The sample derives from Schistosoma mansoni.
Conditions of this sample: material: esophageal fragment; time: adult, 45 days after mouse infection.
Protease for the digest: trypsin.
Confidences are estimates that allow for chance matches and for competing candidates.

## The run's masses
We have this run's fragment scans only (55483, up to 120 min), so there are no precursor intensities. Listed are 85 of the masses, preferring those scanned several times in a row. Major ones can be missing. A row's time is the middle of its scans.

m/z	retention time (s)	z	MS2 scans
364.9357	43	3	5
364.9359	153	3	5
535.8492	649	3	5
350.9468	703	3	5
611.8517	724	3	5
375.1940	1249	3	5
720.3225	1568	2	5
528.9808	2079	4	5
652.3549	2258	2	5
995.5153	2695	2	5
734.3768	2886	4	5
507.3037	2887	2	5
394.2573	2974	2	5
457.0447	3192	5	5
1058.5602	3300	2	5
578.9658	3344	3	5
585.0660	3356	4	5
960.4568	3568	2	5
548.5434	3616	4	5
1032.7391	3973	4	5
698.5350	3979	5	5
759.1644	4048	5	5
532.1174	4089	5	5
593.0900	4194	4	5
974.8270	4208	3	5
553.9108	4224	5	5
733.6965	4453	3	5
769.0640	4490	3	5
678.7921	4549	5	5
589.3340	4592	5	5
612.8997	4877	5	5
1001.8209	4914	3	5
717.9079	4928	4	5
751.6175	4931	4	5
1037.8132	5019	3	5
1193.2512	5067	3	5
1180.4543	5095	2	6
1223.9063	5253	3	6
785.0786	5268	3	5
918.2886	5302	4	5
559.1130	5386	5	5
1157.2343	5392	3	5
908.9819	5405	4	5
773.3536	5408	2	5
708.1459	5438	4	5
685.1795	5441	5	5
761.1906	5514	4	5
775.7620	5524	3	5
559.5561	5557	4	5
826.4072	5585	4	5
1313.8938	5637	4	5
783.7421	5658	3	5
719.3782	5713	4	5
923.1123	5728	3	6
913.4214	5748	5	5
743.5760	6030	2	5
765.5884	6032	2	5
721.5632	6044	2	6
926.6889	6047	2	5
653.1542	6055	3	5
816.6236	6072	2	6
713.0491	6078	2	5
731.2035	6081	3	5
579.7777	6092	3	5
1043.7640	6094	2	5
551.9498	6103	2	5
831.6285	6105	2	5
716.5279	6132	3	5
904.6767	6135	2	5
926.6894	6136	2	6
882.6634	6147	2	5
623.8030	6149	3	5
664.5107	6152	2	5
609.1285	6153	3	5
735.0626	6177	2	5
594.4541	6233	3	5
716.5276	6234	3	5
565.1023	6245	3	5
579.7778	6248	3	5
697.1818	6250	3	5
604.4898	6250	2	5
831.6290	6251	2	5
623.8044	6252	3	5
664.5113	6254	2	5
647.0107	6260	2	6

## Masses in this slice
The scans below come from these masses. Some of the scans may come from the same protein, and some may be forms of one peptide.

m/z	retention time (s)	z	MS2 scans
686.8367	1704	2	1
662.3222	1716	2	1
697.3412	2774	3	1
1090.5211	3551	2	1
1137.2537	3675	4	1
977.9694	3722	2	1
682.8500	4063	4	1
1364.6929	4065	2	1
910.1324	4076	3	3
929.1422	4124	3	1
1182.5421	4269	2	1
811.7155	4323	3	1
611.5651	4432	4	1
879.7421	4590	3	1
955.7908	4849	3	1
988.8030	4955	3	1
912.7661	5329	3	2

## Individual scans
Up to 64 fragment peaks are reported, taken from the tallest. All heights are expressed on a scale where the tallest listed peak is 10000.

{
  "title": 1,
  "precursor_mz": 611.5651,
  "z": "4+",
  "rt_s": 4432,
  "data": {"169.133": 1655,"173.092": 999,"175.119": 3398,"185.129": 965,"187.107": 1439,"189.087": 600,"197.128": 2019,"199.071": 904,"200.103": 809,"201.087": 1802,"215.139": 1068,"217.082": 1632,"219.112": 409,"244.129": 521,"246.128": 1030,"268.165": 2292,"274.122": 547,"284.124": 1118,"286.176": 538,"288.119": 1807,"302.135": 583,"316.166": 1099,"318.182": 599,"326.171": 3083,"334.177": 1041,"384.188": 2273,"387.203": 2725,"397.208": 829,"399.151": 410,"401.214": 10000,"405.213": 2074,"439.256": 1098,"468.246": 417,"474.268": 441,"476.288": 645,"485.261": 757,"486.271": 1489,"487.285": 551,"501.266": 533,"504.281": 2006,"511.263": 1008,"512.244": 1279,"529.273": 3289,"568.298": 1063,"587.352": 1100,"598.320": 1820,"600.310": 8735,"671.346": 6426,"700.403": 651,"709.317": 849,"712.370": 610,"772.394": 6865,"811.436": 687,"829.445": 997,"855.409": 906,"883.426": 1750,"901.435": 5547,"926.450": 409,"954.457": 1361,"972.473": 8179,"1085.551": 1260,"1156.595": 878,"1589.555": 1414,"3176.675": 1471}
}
Marked peaks: 175.119: y1+, 401.214: y3+, 529.273: y4+, 600.310: y5+, 671.346: y6+, 772.394: y7+, 901.435: y8+, 972.473: y9+, 1085.551: y10+, 1156.595: y11+, 187.107: b2+, 286.176: b3+, 504.281: b5+, 700.403: b7+, 829.445: b8+, 384.188: y3-NH3+, 511.263: y4-H2O+, 512.244: y4-NH3+, 883.426: y8-H2O+, 954.457: y9-H2O+, 268.165: b3-H2O+, 486.271: b5-H2O+, 811.436: b8-H2O+, 476.288: a5+, 169.133: int PV-CO, 173.092: int TA, 185.129: int AL, 189.087: int ES-CO, 197.128: int PV, 199.071: int ES-H2O, 200.103: int AQ, 201.087: int EA, 217.082: int ES, 219.112: int FA, 244.129: int TAA, 284.124: int AET-H2O, 288.119: int SEA, 302.135: int AET, 316.166: int FAP, 318.182: int VFA, 326.171: int PVE, 334.177: int SVF, 397.208: int APVE, 405.213: int SVFA, 439.256: int PVEL, 568.298: int PVELE
Sequence: VSVFAPVELESEALAETAAQPER, probability 99%
Protein: ZU5 domain-containing protein (A0A5K4FE98)

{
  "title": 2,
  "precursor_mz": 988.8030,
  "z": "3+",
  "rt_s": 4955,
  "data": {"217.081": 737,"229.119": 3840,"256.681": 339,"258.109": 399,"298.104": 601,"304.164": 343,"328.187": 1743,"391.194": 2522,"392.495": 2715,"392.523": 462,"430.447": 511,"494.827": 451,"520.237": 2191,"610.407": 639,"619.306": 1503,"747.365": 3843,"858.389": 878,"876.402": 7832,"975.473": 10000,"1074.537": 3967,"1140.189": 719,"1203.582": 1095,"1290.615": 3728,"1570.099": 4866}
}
Marked peaks: 304.164: y2+, 391.194: y3+, 520.237: y4+, 619.306: y5+, 747.365: y6+, 876.402: y7+, 975.473: y8+, 1074.537: y9+, 1203.582: y10+, 1290.615: y11+, 229.119: b2+, 328.187: b3+, 858.389: y7-H2O+, 217.081: int ES, 258.109: int EQ
Sequence: VEVFGETLGQVEADAESEVVEQVESER, probability 90%
Protein: ZU5 domain-containing protein (A0A5K4FE98)

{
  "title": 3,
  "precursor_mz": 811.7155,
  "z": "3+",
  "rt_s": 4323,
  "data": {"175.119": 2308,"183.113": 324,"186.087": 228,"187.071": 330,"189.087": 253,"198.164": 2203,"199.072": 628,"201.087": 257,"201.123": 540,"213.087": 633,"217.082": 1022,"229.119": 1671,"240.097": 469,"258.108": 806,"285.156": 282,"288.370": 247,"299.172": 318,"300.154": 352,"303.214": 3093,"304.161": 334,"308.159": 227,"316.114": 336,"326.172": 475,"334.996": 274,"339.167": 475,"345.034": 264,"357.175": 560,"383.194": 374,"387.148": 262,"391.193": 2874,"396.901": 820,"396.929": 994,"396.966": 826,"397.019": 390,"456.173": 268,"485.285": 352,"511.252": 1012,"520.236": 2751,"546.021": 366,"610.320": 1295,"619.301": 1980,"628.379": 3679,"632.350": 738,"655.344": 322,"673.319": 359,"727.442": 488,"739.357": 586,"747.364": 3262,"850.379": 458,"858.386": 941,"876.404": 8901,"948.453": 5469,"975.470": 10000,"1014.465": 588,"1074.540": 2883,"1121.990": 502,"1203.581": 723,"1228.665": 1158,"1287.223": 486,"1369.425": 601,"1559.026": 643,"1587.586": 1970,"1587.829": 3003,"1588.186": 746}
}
Compared with scan 2, the neutral mass is about 531.26 Da lighter. Shared peaks include that scan's y3+, y4+, y5+, y6+, y7+, y8+, y9+ and y10+.
Marked peaks: 175.119: y1+, 304.161: y2+, 391.193: y3+, 520.236: y4+, 619.301: y5+, 747.364: y6+, 876.404: y7+, 975.470: y8+, 1074.540: y9+, 1203.581: y10+, 1014.465: b10+, 858.386: y7-H2O+, 213.087: b2-H2O+, 326.172: b3-H2O+, 383.194: b4-H2O+, 511.252: b5-H2O+, 610.320: b6-H2O+, 739.357: b7-H2O+, 186.087: int GQ, 187.071: int AD, 189.087: int ES-CO, 199.072: int ES-H2O, 201.087: int EA, 201.123: int VE-CO, 217.082: int ES, 229.119: int VE, 240.097: int EQ-H2O, 258.108: int EQ, 285.156: int GQV, 299.172: int LGQ, 300.154: int VEA, 316.114: int EAD, 339.167: int QVE-H2O, 357.175: int QVE, 387.148: int EADA
Sequence: ETLGQVEADAESEVVEQVESER, probability 99%
Protein: ZU5 domain-containing protein (A0A5K4FE98)

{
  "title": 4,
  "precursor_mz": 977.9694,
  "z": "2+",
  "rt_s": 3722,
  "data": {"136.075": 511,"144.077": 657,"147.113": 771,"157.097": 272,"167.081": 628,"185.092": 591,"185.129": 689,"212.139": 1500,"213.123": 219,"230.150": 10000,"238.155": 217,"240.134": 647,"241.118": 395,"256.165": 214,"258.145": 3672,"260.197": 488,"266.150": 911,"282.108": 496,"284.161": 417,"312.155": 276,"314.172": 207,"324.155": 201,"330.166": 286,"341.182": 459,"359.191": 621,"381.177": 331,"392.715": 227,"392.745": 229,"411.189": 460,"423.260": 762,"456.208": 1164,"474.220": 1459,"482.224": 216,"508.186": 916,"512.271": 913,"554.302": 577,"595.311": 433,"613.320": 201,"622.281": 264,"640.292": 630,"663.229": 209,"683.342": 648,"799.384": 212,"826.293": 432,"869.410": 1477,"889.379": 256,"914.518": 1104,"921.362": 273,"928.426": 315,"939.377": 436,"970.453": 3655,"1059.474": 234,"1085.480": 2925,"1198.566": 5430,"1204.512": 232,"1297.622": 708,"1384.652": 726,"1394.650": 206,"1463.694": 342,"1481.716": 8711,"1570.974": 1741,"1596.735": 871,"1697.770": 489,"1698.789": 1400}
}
Marked peaks: nothing assigned
Sequence: unknown

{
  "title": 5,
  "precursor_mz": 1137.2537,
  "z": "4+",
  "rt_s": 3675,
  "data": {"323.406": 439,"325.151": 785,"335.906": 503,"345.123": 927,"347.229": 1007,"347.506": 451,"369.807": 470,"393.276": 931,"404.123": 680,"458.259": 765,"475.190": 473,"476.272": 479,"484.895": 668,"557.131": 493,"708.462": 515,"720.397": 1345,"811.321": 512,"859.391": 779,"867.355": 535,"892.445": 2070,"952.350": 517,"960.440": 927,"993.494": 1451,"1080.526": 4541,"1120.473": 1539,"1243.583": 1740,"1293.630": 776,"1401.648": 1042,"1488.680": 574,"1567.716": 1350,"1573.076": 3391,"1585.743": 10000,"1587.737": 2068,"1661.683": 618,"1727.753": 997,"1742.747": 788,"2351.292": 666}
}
Marked peaks: 347.229: y3+, 476.272: y4+, 720.397: y6+, 892.445: y8+, 993.494: y9+, 1080.526: y10+, 1243.583: y11+, 1401.648: y13+, 1488.680: y14+, 1585.743: y15+, 859.391: b7+, 960.440: b8+, 1120.473: b9+, 1742.747: b15+, 458.259: y4-H2O+, 1567.716: y15-H2O+, 1727.753: y16-H2O+, 345.123: int C[+57.0215]PS, 404.123: int NC[+57.0215]E
Sequence: KVDNC[+57.0215]EITC[+57.0215]PSGMHLNLLSENC[+57.0215]EVC[+57.0215]PSGTYSTGDMLEVTK, probability 90%
Protein: MRH domain-containing protein (A0A3Q0KQP6)

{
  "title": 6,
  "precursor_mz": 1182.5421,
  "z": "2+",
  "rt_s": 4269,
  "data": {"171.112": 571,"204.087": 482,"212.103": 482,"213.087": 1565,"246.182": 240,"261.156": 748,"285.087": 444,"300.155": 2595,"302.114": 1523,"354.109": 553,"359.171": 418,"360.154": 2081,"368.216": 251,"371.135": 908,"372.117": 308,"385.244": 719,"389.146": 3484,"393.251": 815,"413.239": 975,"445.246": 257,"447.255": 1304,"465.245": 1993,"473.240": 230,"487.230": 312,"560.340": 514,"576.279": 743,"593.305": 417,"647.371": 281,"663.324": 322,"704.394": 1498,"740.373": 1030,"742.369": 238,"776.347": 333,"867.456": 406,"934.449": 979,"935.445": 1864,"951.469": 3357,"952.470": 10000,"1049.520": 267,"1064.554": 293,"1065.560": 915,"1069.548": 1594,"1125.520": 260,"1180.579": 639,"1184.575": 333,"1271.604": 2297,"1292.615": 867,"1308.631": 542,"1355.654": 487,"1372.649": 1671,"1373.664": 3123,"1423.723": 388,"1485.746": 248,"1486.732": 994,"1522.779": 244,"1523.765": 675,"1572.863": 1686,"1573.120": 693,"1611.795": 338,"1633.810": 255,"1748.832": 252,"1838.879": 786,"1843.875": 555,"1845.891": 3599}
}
Marked peaks: 246.182: y2+, 447.255: y4+, 560.340: y5+, 647.371: y6+, 704.394: y7+, 867.456: y8+, 1069.548: y10+, 1184.575: y11+, 1271.604: y12+, 1372.649: y13+, 1485.746: y14+, 302.114: b2+, 389.146: b3+, 951.469: y9-NH3+, 371.135: b3-H2O+, 360.154: int PDF, 473.240: int PDFL
Sequence: WDSMPDFLTSDTTYGSLSNVK, probability 99%
Protein: MRH domain-containing protein (A0A3Q0KQP6)
Likely interfering peptide: LGELLNNSTLQDIPNFQGFNK [z=2] - 171.112: b2+, 261.156: y2+, 300.155: b3+, 413.239: b4+, 465.245: y4+, 593.305: y5+, 740.373: y6+, 1064.554: y9+

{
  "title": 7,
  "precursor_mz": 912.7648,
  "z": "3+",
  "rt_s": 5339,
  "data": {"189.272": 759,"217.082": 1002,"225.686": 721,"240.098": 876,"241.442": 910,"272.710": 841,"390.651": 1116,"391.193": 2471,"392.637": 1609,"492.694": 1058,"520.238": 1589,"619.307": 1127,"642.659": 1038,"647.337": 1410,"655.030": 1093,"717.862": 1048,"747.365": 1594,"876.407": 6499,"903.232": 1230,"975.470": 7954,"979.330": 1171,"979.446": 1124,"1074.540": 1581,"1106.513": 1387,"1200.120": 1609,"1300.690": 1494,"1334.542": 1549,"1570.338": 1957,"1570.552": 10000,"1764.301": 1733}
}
Relative to scan 2, this peptide measures about 228.11 Da lighter. Recurring here: that scan's y3+, y4+, y5+, y6+, y7+, y8+ and y9+.
Marked peaks: 391.193: y3+, 520.238: y4+, 619.307: y5+, 747.365: y6+, 876.407: y7+, 975.470: y8+, 1074.540: y9+, 647.337: b6+, 217.082: int ES
Sequence: VFGETLGQVEADAESEVVEQVESER, probability 90%
Protein: ZU5 domain-containing protein (A0A5K4FE98)

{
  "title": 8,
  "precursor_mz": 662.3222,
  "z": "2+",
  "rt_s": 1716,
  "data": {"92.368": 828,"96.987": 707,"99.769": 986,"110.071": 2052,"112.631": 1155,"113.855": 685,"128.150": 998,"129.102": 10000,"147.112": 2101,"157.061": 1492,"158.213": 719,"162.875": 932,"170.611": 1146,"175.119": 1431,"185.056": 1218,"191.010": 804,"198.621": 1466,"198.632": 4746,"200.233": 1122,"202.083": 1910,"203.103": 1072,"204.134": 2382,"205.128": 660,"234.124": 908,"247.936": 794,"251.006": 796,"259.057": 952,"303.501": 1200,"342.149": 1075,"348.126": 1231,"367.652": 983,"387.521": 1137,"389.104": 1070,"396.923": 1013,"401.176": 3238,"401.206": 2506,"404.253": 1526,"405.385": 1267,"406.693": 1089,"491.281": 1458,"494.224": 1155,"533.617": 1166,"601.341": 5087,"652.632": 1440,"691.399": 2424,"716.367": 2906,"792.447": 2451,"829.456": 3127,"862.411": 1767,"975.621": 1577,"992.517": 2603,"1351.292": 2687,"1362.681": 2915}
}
Marked peaks: 147.112: y1+, 204.134: y2+, 404.253: y4+, 491.281: y5+, 691.399: y7+, 792.447: y8+, 202.083: b2+, 129.102: y1-H2O+, 185.056: b2-NH3+
Sequence: SNSNETSISSIGK, probability 99%
Protein: DH domain-containing protein (A0A5K4F6E3)
Likely interfering peptide: SDKYLDQGIQR [z=2] - 175.119: y1+, 494.224: b4+, 601.341: y5+, 716.367: y6+, 829.456: y7+, 992.517: y8+

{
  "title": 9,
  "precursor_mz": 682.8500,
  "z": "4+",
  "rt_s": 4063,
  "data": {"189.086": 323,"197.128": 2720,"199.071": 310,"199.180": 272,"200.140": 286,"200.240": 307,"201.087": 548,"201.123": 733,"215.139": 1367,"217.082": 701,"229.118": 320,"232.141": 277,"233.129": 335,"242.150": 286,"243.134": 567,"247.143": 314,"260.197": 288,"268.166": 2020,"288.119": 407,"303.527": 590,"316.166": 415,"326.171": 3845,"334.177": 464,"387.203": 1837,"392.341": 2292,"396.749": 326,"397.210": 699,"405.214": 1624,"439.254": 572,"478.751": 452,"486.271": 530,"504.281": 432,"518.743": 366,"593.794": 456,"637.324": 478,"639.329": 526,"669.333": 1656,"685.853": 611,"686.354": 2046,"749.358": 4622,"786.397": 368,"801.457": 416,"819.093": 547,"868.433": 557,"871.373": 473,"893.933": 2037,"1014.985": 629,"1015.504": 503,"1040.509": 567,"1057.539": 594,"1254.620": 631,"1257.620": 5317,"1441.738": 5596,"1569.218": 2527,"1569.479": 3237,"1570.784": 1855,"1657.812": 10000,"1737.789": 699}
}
Relative to scan 1, this peptide measures about 285.14 Da heavier. Shared peaks include scan 1's b5+. Moved by the same mass: that scan's y3+ to 686.354 (y5+ here), y7+ to 1057.539 (y9+ here), y9+ to 1257.620 (y11+ here), y11+ to 1441.738 (y13+ here).
Marked peaks: 686.354: y5+, 478.751: y8++, 1057.539: y9+, 593.794: y10++, 1257.620: y11+, 685.853: y12++, 1441.738: y13+, 1570.784: y14+, 1657.812: y15+, 893.933: y16++, 1014.985: y18++, 504.281: b5+, 669.333: y5-NH3+, 868.433: y7-NH3+, 1040.509: y9-NH3+, 268.166: b3-H2O+, 486.271: b5-H2O+, 189.086: int ES-CO, 197.128: int PV, 199.071: int ES-H2O, 201.087: int EA, 201.123: int VE-CO, 215.139: int EL-CO, 217.082: int ES, 229.118: int VE, 243.134: int EL, 247.143: int VF, 288.119: int SEA, 316.166: int FAP, 326.171: int PVE, 334.177: int SVF, 397.210: int APVE, 405.214: int SVFA, 439.254: int PVEL
Sequence: VSVFAPVELESEALAETAAQPERER, probability 99%
Protein: ZU5 domain-containing protein (A0A5K4FE98)

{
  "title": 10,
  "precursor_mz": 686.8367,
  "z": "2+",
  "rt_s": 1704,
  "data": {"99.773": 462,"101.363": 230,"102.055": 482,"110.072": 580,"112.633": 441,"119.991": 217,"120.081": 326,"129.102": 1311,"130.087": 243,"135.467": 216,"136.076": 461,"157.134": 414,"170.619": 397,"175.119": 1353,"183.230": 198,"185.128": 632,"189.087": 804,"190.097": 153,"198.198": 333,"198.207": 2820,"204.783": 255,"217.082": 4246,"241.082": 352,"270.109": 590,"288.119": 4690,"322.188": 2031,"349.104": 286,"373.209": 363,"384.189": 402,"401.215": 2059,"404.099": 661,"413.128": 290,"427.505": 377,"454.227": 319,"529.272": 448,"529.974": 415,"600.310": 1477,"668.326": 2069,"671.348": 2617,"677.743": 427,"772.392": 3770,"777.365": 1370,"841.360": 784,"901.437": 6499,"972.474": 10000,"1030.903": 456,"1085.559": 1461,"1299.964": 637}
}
Compared with scan 1, this peptide measures about 1070.57 Da lighter. The peaks in common include that scan's y1+, y3+, y4+, y5+, y6+, y7+, y8+ and y10+.
Marked peaks: 175.119: y1+, 401.215: y3+, 529.272: y4+, 600.310: y5+, 671.348: y6+, 772.392: y7+, 901.437: y8+, 1085.559: y10+, 217.082: b2+, 288.119: b3+, 384.189: y3-NH3+, 270.109: b3-H2O+, 454.227: b5-H2O+, 189.087: a2+, 157.134: int AL-CO, 185.128: int AL, 102.055: immonium E
Sequence: SEALAETAAQPER, probability 99%
Protein: ZU5 domain-containing protein (A0A5K4FE98)

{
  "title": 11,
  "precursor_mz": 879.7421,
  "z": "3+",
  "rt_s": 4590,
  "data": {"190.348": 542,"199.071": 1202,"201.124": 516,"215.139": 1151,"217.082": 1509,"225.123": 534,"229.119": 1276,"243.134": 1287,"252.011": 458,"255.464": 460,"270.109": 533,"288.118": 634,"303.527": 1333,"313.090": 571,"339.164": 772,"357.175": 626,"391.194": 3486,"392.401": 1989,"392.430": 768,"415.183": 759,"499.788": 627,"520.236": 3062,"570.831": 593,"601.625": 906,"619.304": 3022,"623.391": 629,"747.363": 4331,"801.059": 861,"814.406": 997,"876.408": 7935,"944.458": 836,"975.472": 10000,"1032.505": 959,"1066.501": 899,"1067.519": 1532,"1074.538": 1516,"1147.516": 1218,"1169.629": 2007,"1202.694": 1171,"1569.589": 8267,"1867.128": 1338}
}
Compared with scan 7, this peptide measures about 99.07 Da lighter. Shared peaks include that scan's y3+, y4+, y5+, y6+, y7+, y8+ and y9+.
Marked peaks: 391.194: y3+, 520.236: y4+, 619.304: y5+, 747.363: y6+, 876.408: y7+, 975.472: y8+, 1074.538: y9+, 1032.505: b10+, 1147.516: b11+, 814.406: b8-H2O+, 199.071: int ES-H2O, 201.124: int VE-CO, 215.139: int TL, 217.082: int ES, 229.119: int VE, 270.109: int GET-H2O, 288.118: int GET, 339.164: int QVE-H2O, 357.175: int QVE, 415.183: int VEAD
Sequence: FGETLGQVEADAESEVVEQVESER, probability 90%
Protein: ZU5 domain-containing protein (A0A5K4FE98)

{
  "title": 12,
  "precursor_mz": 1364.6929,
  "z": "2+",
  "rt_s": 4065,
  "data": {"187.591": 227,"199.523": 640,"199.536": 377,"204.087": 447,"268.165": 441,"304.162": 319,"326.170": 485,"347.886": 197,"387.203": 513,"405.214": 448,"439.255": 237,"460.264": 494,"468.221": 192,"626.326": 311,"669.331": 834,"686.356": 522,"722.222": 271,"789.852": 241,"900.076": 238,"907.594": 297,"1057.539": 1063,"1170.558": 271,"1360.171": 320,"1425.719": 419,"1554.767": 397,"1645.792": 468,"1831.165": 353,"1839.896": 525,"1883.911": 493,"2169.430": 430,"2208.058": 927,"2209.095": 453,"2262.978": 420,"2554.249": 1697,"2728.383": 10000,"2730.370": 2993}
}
Compared with scan 1, this peptide measures about 285.14 Da heavier. Moved by the same mass: scan 1's y1+ to 460.264 (y3+ here), y3+ to 686.356 (y5+ here), y7+ to 1057.539 (y9+ here).
Marked peaks: 304.162: y2+, 460.264: y3+, 686.356: y5+, 1057.539: y9+, 2554.249: b24+, 669.331: y5-NH3+, 2208.058: y20-NH3+, 268.165: b3-H2O+, 2728.383: precursor+, 326.170: int PVE, 405.214: int SVFA, 439.255: int PVEL
Sequence: VSVFAPVELESEALAETAAQPERER, probability 60%
Protein: ZU5 domain-containing protein (A0A5K4FE98), if the peptide is right

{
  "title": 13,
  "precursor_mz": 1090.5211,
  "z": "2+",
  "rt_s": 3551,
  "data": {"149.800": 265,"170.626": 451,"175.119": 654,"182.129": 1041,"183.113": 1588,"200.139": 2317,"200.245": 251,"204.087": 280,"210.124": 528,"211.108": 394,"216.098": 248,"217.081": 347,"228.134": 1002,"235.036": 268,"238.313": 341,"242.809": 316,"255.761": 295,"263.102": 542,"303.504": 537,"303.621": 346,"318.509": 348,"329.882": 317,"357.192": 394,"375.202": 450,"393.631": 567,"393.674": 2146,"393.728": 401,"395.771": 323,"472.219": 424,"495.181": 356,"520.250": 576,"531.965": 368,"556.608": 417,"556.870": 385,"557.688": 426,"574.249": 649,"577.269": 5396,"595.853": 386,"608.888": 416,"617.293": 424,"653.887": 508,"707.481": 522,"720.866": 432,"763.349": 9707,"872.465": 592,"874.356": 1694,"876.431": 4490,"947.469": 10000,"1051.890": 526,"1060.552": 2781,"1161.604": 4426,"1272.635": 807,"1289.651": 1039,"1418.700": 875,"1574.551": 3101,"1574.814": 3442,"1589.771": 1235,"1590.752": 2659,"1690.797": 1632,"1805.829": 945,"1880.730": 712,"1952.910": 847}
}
Marked peaks: 175.119: y1+, 520.250: y5+, 577.269: y6+, 763.349: y7+, 876.431: y8+, 947.469: y9+, 1060.552: y10+, 1161.604: y11+, 1289.651: y12+, 1418.700: y13+, 1589.771: y15+, 1805.829: y17+, 1952.910: y18+, 228.134: b2+, 375.202: b3+, 1272.635: y12-NH3+, 210.124: b2-H2O+, 211.108: b2-NH3+, 357.192: b3-H2O+, 472.219: b4-H2O+, 574.249: b5-NH3+, 874.356: b8-NH3+, 200.139: a2+, 217.081: int DT, 263.102: int FD
Sequence: QVFDTGNEQTIAIWGGSSNR, probability 99%
Protein: MRH domain-containing protein (A0A3Q0KQP6)

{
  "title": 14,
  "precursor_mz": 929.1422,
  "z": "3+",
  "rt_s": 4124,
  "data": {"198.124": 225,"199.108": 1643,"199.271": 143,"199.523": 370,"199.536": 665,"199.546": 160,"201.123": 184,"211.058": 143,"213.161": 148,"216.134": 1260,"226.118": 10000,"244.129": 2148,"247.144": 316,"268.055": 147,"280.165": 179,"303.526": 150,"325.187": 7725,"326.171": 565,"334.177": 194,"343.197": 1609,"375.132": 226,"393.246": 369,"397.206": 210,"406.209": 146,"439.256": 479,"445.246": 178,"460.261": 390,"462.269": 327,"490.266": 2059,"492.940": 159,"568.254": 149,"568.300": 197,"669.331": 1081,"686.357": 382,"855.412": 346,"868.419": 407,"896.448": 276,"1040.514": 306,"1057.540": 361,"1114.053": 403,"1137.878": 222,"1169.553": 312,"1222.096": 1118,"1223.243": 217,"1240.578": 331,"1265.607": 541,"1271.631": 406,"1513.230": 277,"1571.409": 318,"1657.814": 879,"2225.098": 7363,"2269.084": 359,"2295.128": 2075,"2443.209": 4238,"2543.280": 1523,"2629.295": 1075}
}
Marked peaks: 460.261: y3+, 686.357: y5+, 1057.540: y9+, 1657.814: y15+, 2225.098: y20+, 2443.209: y22+, 1222.096: y22++, 1271.631: y23++, 2629.295: y24+, 244.129: b2+, 343.197: b3+, 490.266: b4+, 669.331: y5-NH3+, 868.419: y7-NH3+, 1040.514: y9-NH3+, 1169.553: y10-NH3+, 226.118: b2-H2O+, 325.187: b3-H2O+, 216.134: a2+, 462.269: a4+, 247.144: int VF, 326.171: int PVE, 334.177: int SVF, 397.206: int APVE, 439.256: int PVEL, 568.300: int PVELE
Sequence: [+57.0215]-VSVFAPVELESEALAETAAQPERER, probability 40%
Protein: ZU5 domain-containing protein (A0A5K4FE98), if the peptide is right

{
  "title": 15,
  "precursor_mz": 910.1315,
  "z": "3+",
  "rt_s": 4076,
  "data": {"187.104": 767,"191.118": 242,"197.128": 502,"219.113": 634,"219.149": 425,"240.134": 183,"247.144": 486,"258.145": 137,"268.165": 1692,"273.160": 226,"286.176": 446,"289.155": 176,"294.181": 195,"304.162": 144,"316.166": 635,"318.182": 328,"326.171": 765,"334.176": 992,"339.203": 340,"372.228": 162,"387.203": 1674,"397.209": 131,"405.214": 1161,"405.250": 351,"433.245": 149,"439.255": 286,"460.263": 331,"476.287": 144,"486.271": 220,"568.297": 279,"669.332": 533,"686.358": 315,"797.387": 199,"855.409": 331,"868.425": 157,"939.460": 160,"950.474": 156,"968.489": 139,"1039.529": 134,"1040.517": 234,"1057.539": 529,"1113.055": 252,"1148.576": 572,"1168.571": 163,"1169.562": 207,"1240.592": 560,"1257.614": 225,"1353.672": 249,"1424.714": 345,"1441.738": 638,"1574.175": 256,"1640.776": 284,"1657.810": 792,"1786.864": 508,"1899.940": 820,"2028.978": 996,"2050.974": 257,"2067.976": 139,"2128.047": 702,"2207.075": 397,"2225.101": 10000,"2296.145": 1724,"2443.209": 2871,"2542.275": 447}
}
The same neutral mass as scan 9, in a different charge state and at about the same time. The peaks in common include scan 9's y5+, y9+, y11+, y13+ and y15+.
Marked peaks: 304.162: y2+, 460.263: y3+, 686.358: y5+, 1057.539: y9+, 1257.614: y11+, 1441.738: y13+, 1657.810: y15+, 1786.864: y16+, 1899.940: y17+, 950.474: y17++, 2028.978: y18+, 2128.047: y19+, 2225.101: y20+, 1113.055: y20++, 2296.145: y21+, 1148.576: y21++, 2443.209: y22+, 2542.275: y23+, 286.176: b3+, 433.245: b4+, 669.332: y5-NH3+, 797.387: y6-NH3+, 868.425: y7-NH3+, 939.460: y8-NH3+, 1039.529: y9-H2O+, 1040.517: y9-NH3+, 1168.571: y10-H2O+, 1169.562: y10-NH3+, 1240.592: y11-NH3+, 1353.672: y12-NH3+, 1424.714: y13-NH3+, 1640.776: y15-NH3+, 2207.075: y20-H2O+, 268.165: b3-H2O+, 486.271: b5-H2O+, 405.250: a4+, 191.118: int FA-CO, 197.128: int PV, 219.113: int FA, 219.149: int VF-CO, 247.144: int VF, 316.166: int FAP, 318.182: int VFA, 326.171: int PVE, 334.176: int SVF, 397.209: int APVE, 405.214: int SVFA, 439.255: int PVEL, 568.297: int PVELE
Sequence: VSVFAPVELESEALAETAAQPERER, probability 99%
Protein: ZU5 domain-containing protein (A0A5K4FE98)

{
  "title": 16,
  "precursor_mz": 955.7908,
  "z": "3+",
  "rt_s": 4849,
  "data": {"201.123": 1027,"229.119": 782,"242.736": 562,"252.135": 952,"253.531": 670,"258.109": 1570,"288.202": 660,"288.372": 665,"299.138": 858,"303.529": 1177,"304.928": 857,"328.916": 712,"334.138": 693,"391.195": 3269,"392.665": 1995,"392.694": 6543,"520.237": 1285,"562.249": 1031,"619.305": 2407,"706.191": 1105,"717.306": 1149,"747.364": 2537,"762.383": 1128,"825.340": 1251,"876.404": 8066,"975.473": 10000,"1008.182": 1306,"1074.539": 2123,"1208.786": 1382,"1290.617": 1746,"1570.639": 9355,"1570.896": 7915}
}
Relative to scan 2, this peptide measures about 99.04 Da lighter. The peaks in common include scan 2's y3+, y4+, y5+, y6+, y7+, y8+, y9+ and y11+.
Marked peaks: 391.195: y3+, 520.237: y4+, 619.305: y5+, 747.364: y6+, 876.404: y7+, 975.473: y8+, 1074.539: y9+, 1290.617: y11+, 229.119: b2+, 562.249: b5+, 201.123: a2+, 258.109: int EQ, 334.138: int FGE
Sequence: EVFGETLGQVEADAESEVVEQVESER, probability 90%
Protein: ZU5 domain-containing protein (A0A5K4FE98)

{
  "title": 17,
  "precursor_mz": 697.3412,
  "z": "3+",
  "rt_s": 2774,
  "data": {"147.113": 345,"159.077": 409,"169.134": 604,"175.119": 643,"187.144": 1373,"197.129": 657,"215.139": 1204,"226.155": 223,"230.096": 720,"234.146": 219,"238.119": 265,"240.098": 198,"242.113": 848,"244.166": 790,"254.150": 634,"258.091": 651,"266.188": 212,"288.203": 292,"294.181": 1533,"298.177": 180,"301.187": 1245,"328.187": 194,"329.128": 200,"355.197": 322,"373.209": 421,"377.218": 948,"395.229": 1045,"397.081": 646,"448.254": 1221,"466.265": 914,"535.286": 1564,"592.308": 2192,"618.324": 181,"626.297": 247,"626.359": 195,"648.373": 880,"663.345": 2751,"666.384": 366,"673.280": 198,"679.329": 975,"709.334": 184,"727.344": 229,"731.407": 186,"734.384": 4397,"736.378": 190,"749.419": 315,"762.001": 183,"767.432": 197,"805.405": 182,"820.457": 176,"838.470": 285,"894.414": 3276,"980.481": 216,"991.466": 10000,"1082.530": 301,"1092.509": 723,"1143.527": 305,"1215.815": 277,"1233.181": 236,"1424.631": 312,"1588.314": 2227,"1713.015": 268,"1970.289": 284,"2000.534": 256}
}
Marked peaks: 147.113: y1+, 244.166: y2+, 301.187: y3+, 448.254: y4+, 535.286: y5+, 592.308: y6+, 663.345: y7+, 734.384: y8+, 894.414: y9+, 991.466: y10+, 1092.509: y11+, 1424.631: y14+, 215.139: b2+, 373.209: b4+, 666.384: b7+, 767.432: b8+, 838.470: b9+, 226.155: y2-H2O+, 197.129: b2-H2O+, 254.150: b3-H2O+, 355.197: b4-H2O+, 648.373: b7-H2O+, 749.419: b8-H2O+, 820.457: b9-H2O+, 980.481: b10-H2O+, 187.144: a2+, 159.077: int TG, 230.096: int PC[+57.0215]-CO, 258.091: int PC[+57.0215], 294.181: int PPV, 298.177: int PVT, 329.128: int PC[+57.0215]A, 395.229: int TPPV, 466.265: int PPVTA, 626.297: int PPVTAC[+57.0215]
Sequence: LTGTPPVTAC[+57.0215]TPC[+57.0215]AAGSFGPK, probability 99%
Protein: MRH domain-containing protein (A0A3Q0KQP6)

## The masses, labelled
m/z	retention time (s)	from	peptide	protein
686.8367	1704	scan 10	SEALAETAAQPER	ZU5 domain-containing protein (A0A5K4FE98)
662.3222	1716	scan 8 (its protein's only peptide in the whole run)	SNSNETSISSIGK	DH domain-containing protein (A0A5K4F6E3) (rests on one peptide)
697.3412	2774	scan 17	LTGTPPVTAC[+57.0215]TPC[+57.0215]AAGSFGPK	MRH domain-containing protein (A0A3Q0KQP6)
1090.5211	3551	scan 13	QVFDTGNEQTIAIWGGSSNR	MRH domain-containing protein (A0A3Q0KQP6)
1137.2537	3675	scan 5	KVDNC[+57.0215]EITC[+57.0215]PSGMHLNLLSENC[+57.0215]EVC[+57.0215]PSGTYSTGDMLEVTK	MRH domain-containing protein (A0A3Q0KQP6)
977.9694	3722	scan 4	not assigned	-
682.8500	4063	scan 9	VSVFAPVELESEALAETAAQPERER	ZU5 domain-containing protein (A0A5K4FE98)
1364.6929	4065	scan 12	VSVFAPVELESEALAETAAQPERER (uncertain)	ZU5 domain-containing protein (A0A5K4FE98), if the peptide is right
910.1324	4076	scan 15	VSVFAPVELESEALAETAAQPERER	ZU5 domain-containing protein (A0A5K4FE98)
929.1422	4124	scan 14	[+57.0215]-VSVFAPVELESEALAETAAQPERER (only a guess)	ZU5 domain-containing protein (A0A5K4FE98), if the peptide is right
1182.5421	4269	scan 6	WDSMPDFLTSDTTYGSLSNVK	MRH domain-containing protein (A0A3Q0KQP6)
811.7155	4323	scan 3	ETLGQVEADAESEVVEQVESER	ZU5 domain-containing protein (A0A5K4FE98)
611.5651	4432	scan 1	VSVFAPVELESEALAETAAQPER	ZU5 domain-containing protein (A0A5K4FE98)
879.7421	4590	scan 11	FGETLGQVEADAESEVVEQVESER	ZU5 domain-containing protein (A0A5K4FE98)
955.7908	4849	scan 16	EVFGETLGQVEADAESEVVEQVESER	ZU5 domain-containing protein (A0A5K4FE98)
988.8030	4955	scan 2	VEVFGETLGQVEADAESEVVEQVESER	ZU5 domain-containing protein (A0A5K4FE98)
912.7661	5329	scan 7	VFGETLGQVEADAESEVVEQVESER	ZU5 domain-containing protein (A0A5K4FE98)

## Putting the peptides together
- Scans 1, 2, 3, 7, 9, 10, 11, 15 and 16: 8 peptides of ZU5 domain-containing protein (A0A5K4FE98). These scans cover residues 2541-2592 of its 3126 residues. Scans 12 and 14 may belong here too.
- Scans 5, 6, 13 and 17: 4 peptides of MRH domain-containing protein (A0A3Q0KQP6). These scans cover residues 60-120, 240-260 and 495-514 of its 1041 residues.